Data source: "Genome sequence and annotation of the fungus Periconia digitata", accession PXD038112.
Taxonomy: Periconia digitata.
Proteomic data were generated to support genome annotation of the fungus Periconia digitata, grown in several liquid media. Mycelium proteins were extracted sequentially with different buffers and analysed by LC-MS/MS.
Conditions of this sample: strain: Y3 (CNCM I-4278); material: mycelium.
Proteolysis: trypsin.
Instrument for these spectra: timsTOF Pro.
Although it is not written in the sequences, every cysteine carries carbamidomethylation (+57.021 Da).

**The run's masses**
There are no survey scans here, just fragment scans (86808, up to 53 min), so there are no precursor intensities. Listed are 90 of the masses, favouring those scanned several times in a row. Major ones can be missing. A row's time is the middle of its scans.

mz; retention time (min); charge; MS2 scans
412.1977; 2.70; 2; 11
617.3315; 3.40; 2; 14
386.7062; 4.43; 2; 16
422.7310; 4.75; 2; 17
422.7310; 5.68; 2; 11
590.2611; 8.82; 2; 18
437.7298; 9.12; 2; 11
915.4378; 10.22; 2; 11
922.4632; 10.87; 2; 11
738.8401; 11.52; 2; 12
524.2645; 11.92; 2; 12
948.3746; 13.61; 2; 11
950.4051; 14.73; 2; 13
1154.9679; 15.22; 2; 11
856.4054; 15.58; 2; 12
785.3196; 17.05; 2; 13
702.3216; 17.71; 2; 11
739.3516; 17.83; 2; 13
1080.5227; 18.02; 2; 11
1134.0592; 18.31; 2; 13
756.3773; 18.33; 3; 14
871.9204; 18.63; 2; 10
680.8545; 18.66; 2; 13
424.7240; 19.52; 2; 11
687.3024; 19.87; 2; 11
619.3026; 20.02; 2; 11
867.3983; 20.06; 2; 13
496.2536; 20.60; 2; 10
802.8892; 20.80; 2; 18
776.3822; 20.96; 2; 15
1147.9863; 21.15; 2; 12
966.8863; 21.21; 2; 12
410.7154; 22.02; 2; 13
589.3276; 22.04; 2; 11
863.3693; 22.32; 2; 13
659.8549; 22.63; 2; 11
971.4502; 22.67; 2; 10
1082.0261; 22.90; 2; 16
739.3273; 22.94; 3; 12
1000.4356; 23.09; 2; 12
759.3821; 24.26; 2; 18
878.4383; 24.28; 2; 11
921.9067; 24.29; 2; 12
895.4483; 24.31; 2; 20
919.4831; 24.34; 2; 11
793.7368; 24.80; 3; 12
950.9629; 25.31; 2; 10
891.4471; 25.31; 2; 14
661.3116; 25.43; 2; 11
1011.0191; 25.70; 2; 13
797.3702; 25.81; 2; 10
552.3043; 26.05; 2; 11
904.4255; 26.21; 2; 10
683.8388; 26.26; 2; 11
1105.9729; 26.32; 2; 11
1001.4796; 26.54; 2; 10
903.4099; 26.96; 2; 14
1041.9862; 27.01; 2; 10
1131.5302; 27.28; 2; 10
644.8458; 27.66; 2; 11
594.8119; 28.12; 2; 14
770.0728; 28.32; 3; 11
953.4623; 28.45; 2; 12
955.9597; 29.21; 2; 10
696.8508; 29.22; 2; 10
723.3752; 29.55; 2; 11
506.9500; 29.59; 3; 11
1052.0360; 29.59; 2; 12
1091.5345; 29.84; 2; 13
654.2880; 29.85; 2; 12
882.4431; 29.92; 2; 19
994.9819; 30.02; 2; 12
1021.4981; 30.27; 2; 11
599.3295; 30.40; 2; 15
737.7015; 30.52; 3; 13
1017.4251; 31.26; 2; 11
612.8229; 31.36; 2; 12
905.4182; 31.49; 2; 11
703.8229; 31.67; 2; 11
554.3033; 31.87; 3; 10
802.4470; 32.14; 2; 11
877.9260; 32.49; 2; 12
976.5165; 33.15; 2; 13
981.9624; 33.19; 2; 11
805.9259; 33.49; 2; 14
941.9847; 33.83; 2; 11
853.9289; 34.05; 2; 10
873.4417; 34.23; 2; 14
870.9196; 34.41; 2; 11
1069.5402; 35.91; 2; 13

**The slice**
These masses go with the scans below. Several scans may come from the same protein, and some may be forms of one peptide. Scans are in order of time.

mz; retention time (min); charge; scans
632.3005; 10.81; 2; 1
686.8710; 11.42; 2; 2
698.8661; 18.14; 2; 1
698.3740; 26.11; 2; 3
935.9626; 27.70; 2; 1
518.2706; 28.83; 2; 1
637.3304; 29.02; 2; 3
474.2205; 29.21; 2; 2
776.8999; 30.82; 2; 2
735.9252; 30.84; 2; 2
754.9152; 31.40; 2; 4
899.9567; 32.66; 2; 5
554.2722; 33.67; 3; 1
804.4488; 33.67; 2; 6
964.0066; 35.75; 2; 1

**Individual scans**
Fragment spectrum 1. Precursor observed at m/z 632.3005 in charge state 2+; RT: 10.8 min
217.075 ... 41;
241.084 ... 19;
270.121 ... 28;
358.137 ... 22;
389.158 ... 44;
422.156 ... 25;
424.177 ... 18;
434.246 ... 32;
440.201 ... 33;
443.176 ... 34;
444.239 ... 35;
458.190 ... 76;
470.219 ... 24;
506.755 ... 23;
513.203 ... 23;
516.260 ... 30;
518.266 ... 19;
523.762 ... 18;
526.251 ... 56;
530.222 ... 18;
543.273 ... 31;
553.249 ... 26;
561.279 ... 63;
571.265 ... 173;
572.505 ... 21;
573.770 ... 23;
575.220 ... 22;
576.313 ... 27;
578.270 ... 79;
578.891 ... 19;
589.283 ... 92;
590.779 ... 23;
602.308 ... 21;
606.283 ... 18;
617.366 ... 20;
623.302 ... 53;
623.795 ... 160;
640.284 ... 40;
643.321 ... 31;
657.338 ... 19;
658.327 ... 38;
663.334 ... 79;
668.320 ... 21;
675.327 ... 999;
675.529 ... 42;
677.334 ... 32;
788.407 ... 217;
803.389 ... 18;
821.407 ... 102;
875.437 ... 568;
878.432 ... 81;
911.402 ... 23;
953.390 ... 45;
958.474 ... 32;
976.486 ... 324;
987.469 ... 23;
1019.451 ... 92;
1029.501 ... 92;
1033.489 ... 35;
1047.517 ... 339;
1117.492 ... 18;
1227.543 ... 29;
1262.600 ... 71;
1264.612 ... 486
Peaks accounted for: y5 578.27, y6 675.33, y7 788.41, y8 875.44, y9 976.49, y10 1047.52, b4 389.16, b6 589.28, b11 1117.49, y9-H2O 958.47, y10-H2O 1029.50, b5-H2O 458.19, b6-H2O 571.27, b7-H2O 668.32, b9-H2O 911.40, a6 561.28, prec-H2O^2 623.30, prec-NH3^2 623.80
Rank 1: SEATSLPQDTSK
Certainty: high
Alternative assignments: none
Protein: AMP-dependent synthetase/ligase domain-containing protein (PDIGIT_LOCUS3020, A0A9W4XFN7)

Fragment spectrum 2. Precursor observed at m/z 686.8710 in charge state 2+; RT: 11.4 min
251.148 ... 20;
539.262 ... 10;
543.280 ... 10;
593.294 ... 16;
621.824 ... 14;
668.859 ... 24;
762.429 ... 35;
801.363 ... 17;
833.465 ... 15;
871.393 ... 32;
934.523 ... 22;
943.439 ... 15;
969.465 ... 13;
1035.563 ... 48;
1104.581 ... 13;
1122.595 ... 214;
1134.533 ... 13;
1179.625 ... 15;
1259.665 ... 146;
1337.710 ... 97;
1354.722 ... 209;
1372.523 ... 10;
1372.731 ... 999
Peaks accounted for: y8 762.43, y9 833.47, y10 934.52, y11 1035.56, y12 1122.60, y13 1259.67, b2 251.15, y12-H2O 1104.58, y13-NH3^2 621.82, b6-H2O 593.29, prec 1372.73
Rank 1: LHSTTATSVTGGLK
Certainty: fairly high
Alternative assignments: none
Protein: AMP-dependent synthetase/ligase domain-containing protein (PDIGIT_LOCUS3020, A0A9W4XFN7)

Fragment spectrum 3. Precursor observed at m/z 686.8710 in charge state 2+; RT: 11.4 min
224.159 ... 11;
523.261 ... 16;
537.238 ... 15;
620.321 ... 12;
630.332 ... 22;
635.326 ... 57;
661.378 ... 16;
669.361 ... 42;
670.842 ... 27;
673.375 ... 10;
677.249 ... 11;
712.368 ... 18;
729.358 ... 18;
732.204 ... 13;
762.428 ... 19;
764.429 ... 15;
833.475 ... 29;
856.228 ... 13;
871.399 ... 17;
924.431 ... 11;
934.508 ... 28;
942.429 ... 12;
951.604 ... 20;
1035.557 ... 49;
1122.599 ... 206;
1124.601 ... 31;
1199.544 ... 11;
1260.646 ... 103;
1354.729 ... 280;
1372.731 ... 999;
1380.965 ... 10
Same precursor as scan 2 and at about the same time. The peaks in common include that scan's y8, y9, y10, y11 and y12.
Peaks accounted for: y7 661.38, y8 762.43, y9 833.48, y10 934.51, y11 1035.56, y12 1122.60, y13^2 630.33, b7 712.37, prec 1372.73
Rank 1: LHSTTATSVTGGLK
Certainty: high
Alternative assignments: none
Protein: AMP-dependent synthetase/ligase domain-containing protein (PDIGIT_LOCUS3020, A0A9W4XFN7)

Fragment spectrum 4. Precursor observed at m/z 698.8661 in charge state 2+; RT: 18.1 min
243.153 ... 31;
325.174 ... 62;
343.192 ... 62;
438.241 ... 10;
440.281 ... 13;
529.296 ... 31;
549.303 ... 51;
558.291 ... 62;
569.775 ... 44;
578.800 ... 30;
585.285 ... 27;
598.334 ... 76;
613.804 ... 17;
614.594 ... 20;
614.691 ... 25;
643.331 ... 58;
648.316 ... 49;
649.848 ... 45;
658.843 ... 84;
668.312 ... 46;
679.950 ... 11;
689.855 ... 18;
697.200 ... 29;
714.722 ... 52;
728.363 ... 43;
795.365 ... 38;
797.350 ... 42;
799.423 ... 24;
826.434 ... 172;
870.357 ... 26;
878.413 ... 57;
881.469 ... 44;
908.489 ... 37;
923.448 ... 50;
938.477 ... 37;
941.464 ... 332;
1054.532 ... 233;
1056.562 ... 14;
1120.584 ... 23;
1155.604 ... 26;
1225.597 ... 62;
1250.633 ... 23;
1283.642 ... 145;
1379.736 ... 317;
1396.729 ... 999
Peaks accounted for: y5 598.33, y7 826.43, y8 941.46, y9 1054.53, y10 1155.60, y12 1283.64, b4 343.19, b8 799.42, b12 1250.63, y8-H2O 923.45, prec 1396.73
Rank 1: LGATIDVEHSNIK
Certainty: high
Alternative assignments: none
Protein: GTP-binding protein (PDIGIT_LOCUS2672, A0A9W4XLP1)

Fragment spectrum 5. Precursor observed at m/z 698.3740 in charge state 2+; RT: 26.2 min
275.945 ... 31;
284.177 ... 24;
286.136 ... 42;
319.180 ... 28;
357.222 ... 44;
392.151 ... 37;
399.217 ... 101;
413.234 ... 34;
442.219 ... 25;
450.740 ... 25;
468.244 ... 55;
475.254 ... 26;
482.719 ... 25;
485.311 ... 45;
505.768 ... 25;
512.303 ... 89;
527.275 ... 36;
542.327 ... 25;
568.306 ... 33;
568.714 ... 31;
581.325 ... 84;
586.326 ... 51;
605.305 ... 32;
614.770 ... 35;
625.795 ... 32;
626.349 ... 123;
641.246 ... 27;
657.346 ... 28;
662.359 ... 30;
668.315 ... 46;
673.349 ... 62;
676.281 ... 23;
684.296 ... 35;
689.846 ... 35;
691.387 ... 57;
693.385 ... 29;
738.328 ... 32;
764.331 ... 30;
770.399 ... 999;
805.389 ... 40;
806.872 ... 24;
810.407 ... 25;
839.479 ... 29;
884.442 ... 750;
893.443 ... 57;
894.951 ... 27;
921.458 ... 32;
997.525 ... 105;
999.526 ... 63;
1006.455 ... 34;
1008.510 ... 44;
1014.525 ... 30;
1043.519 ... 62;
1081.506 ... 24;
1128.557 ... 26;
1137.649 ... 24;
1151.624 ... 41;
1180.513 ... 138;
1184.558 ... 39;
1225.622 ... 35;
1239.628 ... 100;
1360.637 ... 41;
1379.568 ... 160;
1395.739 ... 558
Peaks accounted for: y6 586.33, y7 673.35, y8 770.40, y9 884.44, y10 997.53, y12 1225.62, b3 286.14, b4 399.22, b5 512.30, b6 626.35, y6-H2O 568.31, prec-NH3^2 689.85, prec 1395.74
Rank 1: AVDLLNPSPAAEAK
Certainty: high
Alternative assignments: none
Protein: 40S ribosomal protein S27 (PDIGIT_LOCUS9056, A0A9W4UKL8)

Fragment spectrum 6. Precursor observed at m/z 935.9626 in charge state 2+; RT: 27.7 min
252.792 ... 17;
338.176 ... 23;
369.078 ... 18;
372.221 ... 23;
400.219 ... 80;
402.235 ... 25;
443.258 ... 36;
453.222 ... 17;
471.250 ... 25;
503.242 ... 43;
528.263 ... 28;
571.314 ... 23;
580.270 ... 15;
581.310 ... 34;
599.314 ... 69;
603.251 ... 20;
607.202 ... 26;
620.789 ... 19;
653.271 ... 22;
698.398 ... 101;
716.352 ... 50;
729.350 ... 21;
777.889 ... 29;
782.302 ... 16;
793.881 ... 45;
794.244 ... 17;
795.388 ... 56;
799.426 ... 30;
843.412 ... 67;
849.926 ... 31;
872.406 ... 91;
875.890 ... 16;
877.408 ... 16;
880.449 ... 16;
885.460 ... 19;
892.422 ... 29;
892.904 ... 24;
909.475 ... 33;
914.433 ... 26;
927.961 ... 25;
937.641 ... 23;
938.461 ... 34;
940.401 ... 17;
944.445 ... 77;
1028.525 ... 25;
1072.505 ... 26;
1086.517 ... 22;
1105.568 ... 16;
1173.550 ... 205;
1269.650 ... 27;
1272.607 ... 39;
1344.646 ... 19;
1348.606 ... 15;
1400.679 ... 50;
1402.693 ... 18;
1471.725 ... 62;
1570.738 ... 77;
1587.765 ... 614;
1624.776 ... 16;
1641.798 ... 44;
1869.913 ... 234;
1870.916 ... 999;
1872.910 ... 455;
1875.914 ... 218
Peaks accounted for: y2 338.18, y5 729.35, y6 843.41, y7 944.45, y8 1072.51, y9 1173.55, y10 1272.61, y12 1400.68, y13 1471.73, y15 1641.80, y16^2 849.93, y17^2 885.46, b5 400.22, b6 471.25, b8 599.31, b10 799.43, b12 1028.53, y15-NH3 1624.78, b8-H2O 581.31, b11-H2O 909.48, a5 372.22, a6 443.26, prec 1870.92
Rank 1: TAGAVAGAVTQTNLYDYR
Certainty: high
Alternative assignments: none
Protein: AMP-dependent synthetase/ligase domain-containing protein (PDIGIT_LOCUS3020, A0A9W4XFN7)

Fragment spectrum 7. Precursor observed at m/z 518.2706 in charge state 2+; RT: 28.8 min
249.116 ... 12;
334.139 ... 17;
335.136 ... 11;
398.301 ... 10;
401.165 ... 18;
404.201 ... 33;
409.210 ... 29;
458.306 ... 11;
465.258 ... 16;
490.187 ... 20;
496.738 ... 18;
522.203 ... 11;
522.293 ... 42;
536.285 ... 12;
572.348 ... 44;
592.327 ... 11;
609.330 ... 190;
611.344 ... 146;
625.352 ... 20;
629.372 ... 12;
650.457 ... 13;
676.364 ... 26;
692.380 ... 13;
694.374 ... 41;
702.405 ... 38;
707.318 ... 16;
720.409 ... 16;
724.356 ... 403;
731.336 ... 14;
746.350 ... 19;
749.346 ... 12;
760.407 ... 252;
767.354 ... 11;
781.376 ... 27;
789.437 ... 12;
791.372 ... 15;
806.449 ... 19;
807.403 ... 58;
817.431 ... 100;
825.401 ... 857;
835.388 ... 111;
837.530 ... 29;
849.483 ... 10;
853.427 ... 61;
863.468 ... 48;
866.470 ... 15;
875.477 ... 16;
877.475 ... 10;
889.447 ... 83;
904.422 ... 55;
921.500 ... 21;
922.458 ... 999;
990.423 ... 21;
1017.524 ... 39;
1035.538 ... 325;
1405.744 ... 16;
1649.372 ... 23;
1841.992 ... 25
Peaks accounted for: y4 522.29, y5 609.33, y6 724.36, y7 825.40, y8 922.46, y7-H2O 807.40, y7-H2O^2 404.20, b4-H2O 409.21, prec 1035.54, int PTDS 401.17
Rank 1: LPTDSLFSR
Certainty: fairly high
Alternative assignments: none
Protein: AMP-dependent synthetase/ligase domain-containing protein (PDIGIT_LOCUS3020, A0A9W4XFN7)

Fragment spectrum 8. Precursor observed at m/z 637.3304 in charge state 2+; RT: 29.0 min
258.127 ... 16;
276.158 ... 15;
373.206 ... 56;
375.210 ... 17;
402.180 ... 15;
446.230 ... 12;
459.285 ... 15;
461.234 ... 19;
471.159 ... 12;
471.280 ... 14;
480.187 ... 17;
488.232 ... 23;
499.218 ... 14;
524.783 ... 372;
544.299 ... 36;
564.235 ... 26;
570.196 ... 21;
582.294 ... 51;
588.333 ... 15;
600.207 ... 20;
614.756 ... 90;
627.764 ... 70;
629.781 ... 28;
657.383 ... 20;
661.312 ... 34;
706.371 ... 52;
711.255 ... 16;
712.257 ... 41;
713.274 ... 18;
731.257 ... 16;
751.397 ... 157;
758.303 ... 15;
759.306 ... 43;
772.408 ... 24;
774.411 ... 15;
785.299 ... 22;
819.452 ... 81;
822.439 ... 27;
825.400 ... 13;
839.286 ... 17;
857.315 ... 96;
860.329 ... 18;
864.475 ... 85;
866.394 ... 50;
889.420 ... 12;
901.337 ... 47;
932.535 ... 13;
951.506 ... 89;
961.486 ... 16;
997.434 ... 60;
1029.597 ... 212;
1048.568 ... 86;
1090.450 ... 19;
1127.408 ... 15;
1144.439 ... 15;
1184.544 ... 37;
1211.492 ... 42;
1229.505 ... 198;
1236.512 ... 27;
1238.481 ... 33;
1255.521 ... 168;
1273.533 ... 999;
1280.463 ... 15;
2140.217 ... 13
Peaks accounted for: y6 706.37, y7 819.45, y8 932.54, y9 1029.60
Rank 1: DEPIISTELTR
Certainty: medium
Alternative assignments: none
Protein: Nucleolar protein Dnt1-like N-terminal domain-containing protein (PDIGIT_LOCUS15035, A0A9W4UTC3), if the peptide is right

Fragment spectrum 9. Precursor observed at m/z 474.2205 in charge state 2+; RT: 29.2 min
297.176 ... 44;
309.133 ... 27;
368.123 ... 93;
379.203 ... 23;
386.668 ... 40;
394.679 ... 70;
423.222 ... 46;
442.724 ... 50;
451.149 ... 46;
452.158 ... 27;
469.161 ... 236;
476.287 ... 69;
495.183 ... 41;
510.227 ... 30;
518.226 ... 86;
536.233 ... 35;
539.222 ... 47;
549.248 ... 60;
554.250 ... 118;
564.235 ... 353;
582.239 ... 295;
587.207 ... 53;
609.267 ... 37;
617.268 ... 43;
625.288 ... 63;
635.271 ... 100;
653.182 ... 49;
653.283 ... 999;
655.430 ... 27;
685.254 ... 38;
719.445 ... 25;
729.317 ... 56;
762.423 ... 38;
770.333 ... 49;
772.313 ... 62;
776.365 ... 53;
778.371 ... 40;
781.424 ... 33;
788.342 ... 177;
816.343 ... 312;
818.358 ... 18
Peaks accounted for: b3 368.12, b4 469.16, b6 653.28, b7 816.34, b4-H2O 451.15, b5-H2O 564.24, b6-H2O 635.27
Rank 1: DDHTLAYI
Certainty: fairly high
Alternative assignments: none
Protein: AMP-dependent synthetase/ligase domain-containing protein (PDIGIT_LOCUS3020, A0A9W4XFN7)

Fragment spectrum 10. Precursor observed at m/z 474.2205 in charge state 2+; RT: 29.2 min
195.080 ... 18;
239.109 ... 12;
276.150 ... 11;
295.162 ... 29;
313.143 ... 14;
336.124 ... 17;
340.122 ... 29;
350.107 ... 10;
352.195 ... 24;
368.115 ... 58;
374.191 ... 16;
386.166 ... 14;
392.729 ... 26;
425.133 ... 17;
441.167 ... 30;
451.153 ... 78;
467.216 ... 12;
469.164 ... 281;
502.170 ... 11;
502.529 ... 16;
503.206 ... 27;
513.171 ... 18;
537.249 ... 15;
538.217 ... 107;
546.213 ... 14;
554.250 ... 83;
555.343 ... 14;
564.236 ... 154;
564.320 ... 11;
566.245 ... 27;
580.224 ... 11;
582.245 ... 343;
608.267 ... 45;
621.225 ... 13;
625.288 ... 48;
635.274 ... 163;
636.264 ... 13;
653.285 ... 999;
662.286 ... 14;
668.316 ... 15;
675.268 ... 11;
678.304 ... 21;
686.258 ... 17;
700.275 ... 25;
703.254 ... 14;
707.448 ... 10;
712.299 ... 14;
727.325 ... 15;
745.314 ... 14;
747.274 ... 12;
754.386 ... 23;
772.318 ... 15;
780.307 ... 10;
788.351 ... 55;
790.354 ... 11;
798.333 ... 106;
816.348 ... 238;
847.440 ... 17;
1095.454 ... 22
Same precursor as scan 9 and at about the same time. The peaks in common include scan 9's b3, b4, b6 and b7.
Peaks accounted for: y2 295.16, b3 368.12, b4 469.16, b5 582.25, b6 653.29, b7 816.35, b3-H2O 350.11, b4-H2O 451.15, b5-H2O 564.24, b6-H2O 635.27, b7-H2O 798.33, a3 340.12, a4 441.17, a5 554.25, a6 625.29, a7 788.35, int HTL 352.20
Rank 1: DDHTLAYI
Certainty: high
Alternative assignments: none
Protein: AMP-dependent synthetase/ligase domain-containing protein (PDIGIT_LOCUS3020, A0A9W4XFN7)

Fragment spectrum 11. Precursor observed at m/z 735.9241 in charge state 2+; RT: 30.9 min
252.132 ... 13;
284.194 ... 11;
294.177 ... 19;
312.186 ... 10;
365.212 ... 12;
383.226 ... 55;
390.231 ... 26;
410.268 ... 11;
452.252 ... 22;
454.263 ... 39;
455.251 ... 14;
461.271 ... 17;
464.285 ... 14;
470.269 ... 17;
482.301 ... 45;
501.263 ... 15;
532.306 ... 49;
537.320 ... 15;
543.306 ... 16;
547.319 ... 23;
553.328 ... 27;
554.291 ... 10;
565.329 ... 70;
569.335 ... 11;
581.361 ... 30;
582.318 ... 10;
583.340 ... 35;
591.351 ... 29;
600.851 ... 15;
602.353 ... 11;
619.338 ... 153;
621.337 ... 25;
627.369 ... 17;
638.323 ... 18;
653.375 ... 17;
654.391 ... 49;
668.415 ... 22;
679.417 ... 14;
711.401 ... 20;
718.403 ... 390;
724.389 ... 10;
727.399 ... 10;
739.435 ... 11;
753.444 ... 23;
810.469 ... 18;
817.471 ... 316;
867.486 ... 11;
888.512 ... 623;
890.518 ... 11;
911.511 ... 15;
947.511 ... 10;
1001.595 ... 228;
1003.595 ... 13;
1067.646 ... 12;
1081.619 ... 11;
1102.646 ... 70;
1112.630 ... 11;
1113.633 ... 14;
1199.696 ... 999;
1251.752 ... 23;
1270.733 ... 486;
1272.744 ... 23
Peaks accounted for: y4 390.23, y5 461.27, y6 532.31, y7 619.34, y8 718.40, y9 817.47, y10 888.51, y11 1001.60, y12 1102.65, y13 1199.70, y14 1270.73, b5 470.27, b6 583.34, b7 654.39, b8 753.44, b12 1081.62, y12-NH3^2 543.31, y13-H2O^2 591.35, y14-NH3^2 627.37, b5-H2O 452.25, b6-H2O 565.33, int IAV 284.19, int IAPT 383.23, int PTIAVV 581.36
Rank 1: SIAPTIAVVSAATAAK
Certainty: high
Alternative assignments: none
Protein: AMP-dependent synthetase/ligase domain-containing protein (PDIGIT_LOCUS3020, A0A9W4XFN7)

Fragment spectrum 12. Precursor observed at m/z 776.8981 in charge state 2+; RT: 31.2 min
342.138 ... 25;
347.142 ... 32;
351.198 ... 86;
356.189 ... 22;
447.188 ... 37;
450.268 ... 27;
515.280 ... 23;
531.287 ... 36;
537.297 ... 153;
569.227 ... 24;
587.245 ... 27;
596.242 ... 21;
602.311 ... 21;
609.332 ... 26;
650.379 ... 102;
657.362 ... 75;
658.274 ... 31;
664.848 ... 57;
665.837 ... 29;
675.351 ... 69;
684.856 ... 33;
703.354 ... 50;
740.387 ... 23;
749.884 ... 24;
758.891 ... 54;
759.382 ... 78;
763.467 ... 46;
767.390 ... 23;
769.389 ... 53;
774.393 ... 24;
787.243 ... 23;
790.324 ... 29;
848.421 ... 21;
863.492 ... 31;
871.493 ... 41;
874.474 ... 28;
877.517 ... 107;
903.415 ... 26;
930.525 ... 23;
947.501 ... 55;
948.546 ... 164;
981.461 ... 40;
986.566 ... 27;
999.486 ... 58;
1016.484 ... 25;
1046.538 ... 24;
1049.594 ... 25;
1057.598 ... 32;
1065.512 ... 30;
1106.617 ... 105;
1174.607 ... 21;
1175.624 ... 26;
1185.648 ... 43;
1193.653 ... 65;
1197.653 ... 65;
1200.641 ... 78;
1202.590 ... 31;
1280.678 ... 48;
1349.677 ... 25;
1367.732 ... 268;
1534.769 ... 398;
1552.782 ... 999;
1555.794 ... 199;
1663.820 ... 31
Peaks accounted for: y3 351.20, y4 450.27, y5 537.30, y6 650.38, y7 763.47, y8 877.52, y9 948.55, y10 1049.59, y11 1106.62, y12 1193.65, y13 1280.68, y14 1367.73, b5 447.19, b9 790.32, b10 903.42, b11 1016.48, b13 1202.59, b14 1349.68, y9-H2O 930.53, y12-H2O 1175.62, y14-H2O^2 675.35, b4-H2O 342.14, b7-H2O 587.25, b8-H2O 658.27, b11-NH3 999.49, a13 1174.61, prec 1552.78
Rank 1: GQSSSGTANIISVFGK
Certainty: high
Alternative assignments: none
Protein: AMP-dependent synthetase/ligase domain-containing protein (PDIGIT_LOCUS3020, A0A9W4XFN7)

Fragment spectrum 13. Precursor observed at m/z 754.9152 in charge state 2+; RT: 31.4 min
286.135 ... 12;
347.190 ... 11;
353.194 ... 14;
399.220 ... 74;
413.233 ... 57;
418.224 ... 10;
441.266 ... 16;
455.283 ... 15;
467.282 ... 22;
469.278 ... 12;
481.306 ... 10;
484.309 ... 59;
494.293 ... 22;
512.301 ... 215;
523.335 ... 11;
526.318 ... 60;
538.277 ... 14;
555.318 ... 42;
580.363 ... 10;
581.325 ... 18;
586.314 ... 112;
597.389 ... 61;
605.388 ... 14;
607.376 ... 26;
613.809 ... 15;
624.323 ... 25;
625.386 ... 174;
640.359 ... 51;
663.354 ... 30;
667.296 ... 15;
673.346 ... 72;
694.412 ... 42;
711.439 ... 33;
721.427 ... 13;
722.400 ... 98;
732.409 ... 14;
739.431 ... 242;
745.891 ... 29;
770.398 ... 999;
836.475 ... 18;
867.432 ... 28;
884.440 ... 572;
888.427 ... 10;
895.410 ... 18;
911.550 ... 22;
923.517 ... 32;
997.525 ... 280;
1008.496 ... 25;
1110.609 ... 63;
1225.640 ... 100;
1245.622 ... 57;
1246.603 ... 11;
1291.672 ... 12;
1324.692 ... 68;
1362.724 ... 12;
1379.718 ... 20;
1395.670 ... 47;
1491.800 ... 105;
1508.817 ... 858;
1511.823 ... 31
Compared with scan 5, the neutral mass is about 113.08 Da heavier. The peaks in common include scan 5's y6, y7, y8, y9, y10 and y12. Moved by the same mass: scan 5's b3 to 399.22 (b4 here), b4 to 512.30 (b5 here), b5 to 625.39 (b6 here), b6 to 739.43 (b7 here).
Peaks accounted for: y3 347.19, y4 418.22, y6 586.31, y7 673.35, y8 770.40, y9 884.44, y10 997.53, y11 1110.61, y12 1225.64, y13 1324.69, b4 399.22, b5 512.30, b6 625.39, b7 739.43, b8 836.48, b9 923.52, b13 1291.67, b14 1362.72, b5-H2O 494.29, b6-H2O 607.38, b7-H2O 721.43, b7-NH3 722.40, a5 484.31, a6 597.39, a7 711.44, prec 1508.82, int AVD 286.14, int VDLL 441.27
Rank 1: LAVDLLNPSPAAEAK
Certainty: high
Alternative assignments: none
Protein: 40S ribosomal protein S27 (PDIGIT_LOCUS9056, A0A9W4UKL8)

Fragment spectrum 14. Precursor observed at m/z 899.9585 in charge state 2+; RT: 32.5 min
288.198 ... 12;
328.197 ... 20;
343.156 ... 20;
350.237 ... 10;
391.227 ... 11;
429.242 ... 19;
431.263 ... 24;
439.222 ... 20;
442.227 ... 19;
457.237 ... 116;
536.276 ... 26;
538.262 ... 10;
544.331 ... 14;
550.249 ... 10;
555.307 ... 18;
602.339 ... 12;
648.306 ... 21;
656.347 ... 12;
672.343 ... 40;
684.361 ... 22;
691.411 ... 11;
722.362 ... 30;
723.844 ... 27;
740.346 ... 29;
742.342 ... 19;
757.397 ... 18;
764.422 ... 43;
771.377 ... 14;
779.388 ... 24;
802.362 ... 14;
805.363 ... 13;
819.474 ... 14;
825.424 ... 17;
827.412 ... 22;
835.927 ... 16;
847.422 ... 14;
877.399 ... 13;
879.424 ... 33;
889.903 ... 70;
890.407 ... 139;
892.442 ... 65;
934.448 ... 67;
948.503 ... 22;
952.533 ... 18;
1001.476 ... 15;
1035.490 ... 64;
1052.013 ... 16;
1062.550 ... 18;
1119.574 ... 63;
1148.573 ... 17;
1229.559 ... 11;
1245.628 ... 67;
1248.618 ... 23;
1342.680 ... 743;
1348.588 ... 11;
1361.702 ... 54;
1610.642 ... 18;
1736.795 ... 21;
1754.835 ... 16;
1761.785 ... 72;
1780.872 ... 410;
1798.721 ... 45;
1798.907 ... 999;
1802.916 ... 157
Peaks accounted for: y2 288.20, y7 847.42, y8 934.45, y9 1035.49, y10 1148.57, y11 1245.63, y12 1342.68, y13^2 722.36, y14^2 779.39, y15^2 835.93, b5 457.24, b8 764.42, y15-NH3^2 827.41, b5-H2O 439.22, b6-H2O 536.28, a5 429.24, prec 1798.91
Rank 1: AGLNTPPLTSEDLSDLR
Certainty: high
Alternative assignments: none
Protein: AMP-dependent synthetase/ligase domain-containing protein (PDIGIT_LOCUS3020, A0A9W4XFN7)

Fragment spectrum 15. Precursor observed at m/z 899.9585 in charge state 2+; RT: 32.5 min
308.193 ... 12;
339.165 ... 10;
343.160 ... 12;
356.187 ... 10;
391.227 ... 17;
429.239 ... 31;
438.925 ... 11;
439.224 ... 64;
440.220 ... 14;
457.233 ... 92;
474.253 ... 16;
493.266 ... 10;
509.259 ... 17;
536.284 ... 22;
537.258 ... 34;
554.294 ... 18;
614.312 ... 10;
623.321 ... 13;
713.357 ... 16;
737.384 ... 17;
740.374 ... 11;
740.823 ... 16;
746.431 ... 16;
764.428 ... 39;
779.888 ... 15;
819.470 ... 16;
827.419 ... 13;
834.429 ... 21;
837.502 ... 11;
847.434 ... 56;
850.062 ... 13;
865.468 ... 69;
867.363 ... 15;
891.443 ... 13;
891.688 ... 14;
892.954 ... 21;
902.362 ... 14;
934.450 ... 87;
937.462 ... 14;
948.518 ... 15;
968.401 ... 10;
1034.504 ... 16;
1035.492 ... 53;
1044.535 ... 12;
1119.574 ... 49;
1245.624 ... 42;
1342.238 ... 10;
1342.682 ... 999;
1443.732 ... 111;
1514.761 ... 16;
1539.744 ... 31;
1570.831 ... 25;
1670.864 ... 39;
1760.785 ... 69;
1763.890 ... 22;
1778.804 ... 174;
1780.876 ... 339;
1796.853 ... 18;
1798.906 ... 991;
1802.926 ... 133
The same precursor as scan 14 and at about the same time. The peaks in common include that scan's b5, b8, y8, y9, y11 and y12.
Peaks accounted for: y8 934.45, y9 1035.49, y11 1245.62, y11^2 623.32, y12 1342.68, y13 1443.73, y15 1670.86, b4 356.19, b5 457.23, b6 554.29, b8 764.43, b9 865.47, y11-H2O^2 614.31, y13-H2O^2 713.36, y14-H2O 1539.74, y15-NH3^2 827.42, b4-NH3 339.17, b5-H2O 439.22, b5-NH3 440.22, b6-H2O 536.28, b6-NH3 537.26, b8-H2O 746.43, prec-NH3^2 891.44, prec 1798.91
Rank 1: AGLNTPPLTSEDLSDLR
Certainty: fairly high
Alternative assignments: none
Protein: AMP-dependent synthetase/ligase domain-containing protein (PDIGIT_LOCUS3020, A0A9W4XFN7)

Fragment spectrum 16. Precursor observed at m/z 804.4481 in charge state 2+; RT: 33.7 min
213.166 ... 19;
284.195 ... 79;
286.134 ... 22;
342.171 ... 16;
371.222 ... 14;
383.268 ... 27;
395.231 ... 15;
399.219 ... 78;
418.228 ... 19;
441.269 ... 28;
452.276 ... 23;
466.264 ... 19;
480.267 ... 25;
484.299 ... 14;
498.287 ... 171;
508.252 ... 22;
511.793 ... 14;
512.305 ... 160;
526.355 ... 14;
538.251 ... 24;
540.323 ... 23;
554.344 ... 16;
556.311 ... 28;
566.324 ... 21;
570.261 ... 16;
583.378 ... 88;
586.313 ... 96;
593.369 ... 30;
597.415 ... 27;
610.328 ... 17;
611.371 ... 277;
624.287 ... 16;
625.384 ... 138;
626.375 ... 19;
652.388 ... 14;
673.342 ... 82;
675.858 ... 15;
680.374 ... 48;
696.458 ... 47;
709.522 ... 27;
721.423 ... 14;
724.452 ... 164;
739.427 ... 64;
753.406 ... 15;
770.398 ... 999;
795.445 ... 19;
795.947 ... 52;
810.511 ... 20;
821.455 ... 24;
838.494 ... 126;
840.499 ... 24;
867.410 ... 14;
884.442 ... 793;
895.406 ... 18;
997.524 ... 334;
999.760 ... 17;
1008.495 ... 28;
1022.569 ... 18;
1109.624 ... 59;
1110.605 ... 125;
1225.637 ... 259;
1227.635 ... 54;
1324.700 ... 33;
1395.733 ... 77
Relative to scan 13, this peptide measures about 99.07 Da heavier. Shared peaks include scan 13's y6, y7, y8, y9, y10, y11, y12 and y13. Shifted by that mass: scan 13's b4 to 498.29 (b5 here), b5 to 611.37 (b6 here), b6 to 724.45 (b7 here), b7 to 838.49 (b8 here), b9 to 1022.57 (b10 here).
Peaks accounted for: y4 418.23, y6 586.31, y7 673.34, y8 770.40, y9 884.44, y10 997.52, y11 1110.61, y12 1225.64, y13 1324.70, y14 1395.73, b3 284.20, b4 383.27, b5 498.29, b6 611.37, b7 724.45, b8 838.49, b10 1022.57, y9-NH3 867.41, b6-H2O 593.37, a6 583.38, a7 696.46, prec-H2O^2 795.45, int LAVD 399.22, int VDLL 441.27
Rank 1: VLAVDLLNPSPAAEAK
Certainty: high
Alternative assignments: none
Protein: 40S ribosomal protein S27 (PDIGIT_LOCUS9056, A0A9W4UKL8)

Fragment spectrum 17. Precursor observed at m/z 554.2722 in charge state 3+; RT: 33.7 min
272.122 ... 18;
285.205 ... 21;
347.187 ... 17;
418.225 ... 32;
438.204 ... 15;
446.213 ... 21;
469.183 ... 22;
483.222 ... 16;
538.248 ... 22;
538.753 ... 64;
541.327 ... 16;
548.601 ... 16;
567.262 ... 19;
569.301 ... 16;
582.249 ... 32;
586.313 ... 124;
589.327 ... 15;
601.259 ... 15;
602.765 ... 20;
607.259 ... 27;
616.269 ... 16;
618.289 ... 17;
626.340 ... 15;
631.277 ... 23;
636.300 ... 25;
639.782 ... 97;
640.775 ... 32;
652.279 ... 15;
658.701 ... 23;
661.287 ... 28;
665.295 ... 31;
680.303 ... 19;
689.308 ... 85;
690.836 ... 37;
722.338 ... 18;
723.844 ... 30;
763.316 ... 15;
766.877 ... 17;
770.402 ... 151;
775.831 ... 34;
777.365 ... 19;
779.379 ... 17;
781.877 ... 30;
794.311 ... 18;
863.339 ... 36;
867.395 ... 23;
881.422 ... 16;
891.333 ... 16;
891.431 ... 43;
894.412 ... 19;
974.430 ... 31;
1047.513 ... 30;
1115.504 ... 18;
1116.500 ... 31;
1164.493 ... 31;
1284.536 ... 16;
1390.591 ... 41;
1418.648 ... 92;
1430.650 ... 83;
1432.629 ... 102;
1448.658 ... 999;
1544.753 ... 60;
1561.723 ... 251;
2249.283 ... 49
Against scan 16, this peptide measures about 52.91 Da heavier. Shared peaks include that scan's y4, y6 and y8. Moved by the same mass: that scan's b7 to 777.37, y14 to 1448.66.
Peaks accounted for: y3 347.19, y4 418.23, y6 586.31, y8 770.40, y12^2 639.78, y13^2 689.31, y14 1448.66, y15 1561.72, b7 777.37, b8 891.43, y6-NH3 569.30, y12-NH3^2 631.28, y13-H2O^2 680.30, y14-H2O 1430.65, prec-NH3^3 548.60, int AAE 272.12
Rank 1: VLAVDLLNPSPAAEAK with an iron(III) ion in place of three protons (+52.911 Da) (unlocalised)
Certainty: fairly high
Alternative assignments: none
Protein: 40S ribosomal protein S27 (PDIGIT_LOCUS9056, A0A9W4UKL8)

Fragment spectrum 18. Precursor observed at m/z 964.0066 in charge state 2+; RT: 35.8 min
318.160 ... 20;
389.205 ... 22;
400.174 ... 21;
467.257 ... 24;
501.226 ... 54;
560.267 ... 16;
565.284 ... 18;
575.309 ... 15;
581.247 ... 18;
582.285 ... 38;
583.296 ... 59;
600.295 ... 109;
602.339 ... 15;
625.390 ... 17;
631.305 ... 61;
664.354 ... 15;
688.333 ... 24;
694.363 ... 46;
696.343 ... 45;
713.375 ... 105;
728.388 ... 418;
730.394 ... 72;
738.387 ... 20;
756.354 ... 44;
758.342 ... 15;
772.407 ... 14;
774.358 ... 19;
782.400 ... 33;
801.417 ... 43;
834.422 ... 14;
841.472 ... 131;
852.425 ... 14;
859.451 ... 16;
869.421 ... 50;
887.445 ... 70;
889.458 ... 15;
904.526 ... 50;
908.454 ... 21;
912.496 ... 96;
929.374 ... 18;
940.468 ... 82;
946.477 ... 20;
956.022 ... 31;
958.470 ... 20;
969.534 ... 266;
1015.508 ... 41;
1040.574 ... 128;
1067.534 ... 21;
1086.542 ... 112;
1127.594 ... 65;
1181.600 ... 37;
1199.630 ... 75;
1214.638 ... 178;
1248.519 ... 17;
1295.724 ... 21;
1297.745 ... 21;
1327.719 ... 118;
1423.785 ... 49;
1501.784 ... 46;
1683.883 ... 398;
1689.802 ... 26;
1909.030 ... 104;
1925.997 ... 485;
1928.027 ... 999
Peaks accounted for: y6 728.39, y7 841.47, y9 969.53, y10 1040.57, y11 1127.59, y12 1214.64, y13 1327.72, y13^2 664.35, b5 501.23, b6 600.30, b7 713.38, b9 887.45, b10 958.47, b11 1015.51, b12 1086.54, b13 1199.63, b6-H2O 582.29, b7-NH3 696.34, b8-H2O 782.40, b9-H2O 869.42, b10-H2O 940.47, b13-H2O 1181.60, a9 859.45
Rank 1: ANVDTVISSAGALPLEDVR
Certainty: high
Alternative assignments: none
Protein: AMP-dependent synthetase/ligase domain-containing protein (PDIGIT_LOCUS3020, A0A9W4XFN7)

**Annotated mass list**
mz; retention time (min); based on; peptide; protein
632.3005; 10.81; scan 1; SEATSLPQDTSK; AMP-dependent synthetase/ligase domain-containing protein (A0A9W4XFN7)
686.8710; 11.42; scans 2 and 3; LHSTTATSVTGGLK; AMP-dependent synthetase/ligase domain-containing protein (A0A9W4XFN7)
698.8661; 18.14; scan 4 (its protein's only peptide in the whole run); LGATIDVEHSNIK; GTP-binding protein (A0A9W4XLP1) (rests on one peptide)
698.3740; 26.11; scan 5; AVDLLNPSPAAEAK; 40S ribosomal protein S27 (A0A9W4UKL8)
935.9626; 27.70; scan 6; TAGAVAGAVTQTNLYDYR; AMP-dependent synthetase/ligase domain-containing protein (A0A9W4XFN7)
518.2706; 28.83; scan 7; LPTDSLFSR; AMP-dependent synthetase/ligase domain-containing protein (A0A9W4XFN7)
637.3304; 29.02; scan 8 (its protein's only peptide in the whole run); DEPIISTELTR (uncertain); Nucleolar protein Dnt1-like N-terminal domain-containing protein (A0A9W4UTC3), if the peptide is right (rests on one peptide)
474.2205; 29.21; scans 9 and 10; DDHTLAYI; AMP-dependent synthetase/ligase domain-containing protein (A0A9W4XFN7)
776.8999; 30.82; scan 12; GQSSSGTANIISVFGK; AMP-dependent synthetase/ligase domain-containing protein (A0A9W4XFN7)
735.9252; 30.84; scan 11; SIAPTIAVVSAATAAK; AMP-dependent synthetase/ligase domain-containing protein (A0A9W4XFN7)
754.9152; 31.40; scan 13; LAVDLLNPSPAAEAK; 40S ribosomal protein S27 (A0A9W4UKL8)
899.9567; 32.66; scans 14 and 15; AGLNTPPLTSEDLSDLR; AMP-dependent synthetase/ligase domain-containing protein (A0A9W4XFN7)
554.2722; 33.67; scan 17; VLAVDLLNPSPAAEAK and an iron(III) ion in place of three protons (+52.911 Da), position not fixed by the fragments; 40S ribosomal protein S27 (A0A9W4UKL8)
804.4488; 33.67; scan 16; VLAVDLLNPSPAAEAK; 40S ribosomal protein S27 (A0A9W4UKL8)
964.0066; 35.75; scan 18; ANVDTVISSAGALPLEDVR; AMP-dependent synthetase/ligase domain-containing protein (A0A9W4XFN7)

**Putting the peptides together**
- Scans 1, 2, 3, 6, 7, 9, 10, 11, 12, 14, 15 and 18: 9 peptides of AMP-dependent synthetase/ligase domain-containing protein (PDIGIT_LOCUS3020, A0A9W4XFN7). These scans cover residues 118-133, 205-223, 270-281, 373-402, 418-426, 451-467, 479-496 and 558-565 of its 565 residues.
- Scans 5, 13, 16 and 17: 3 peptides of 40S ribosomal protein S27 (PDIGIT_LOCUS9056, A0A9W4UKL8). These scans cover residues 2-17 of its 82 residues.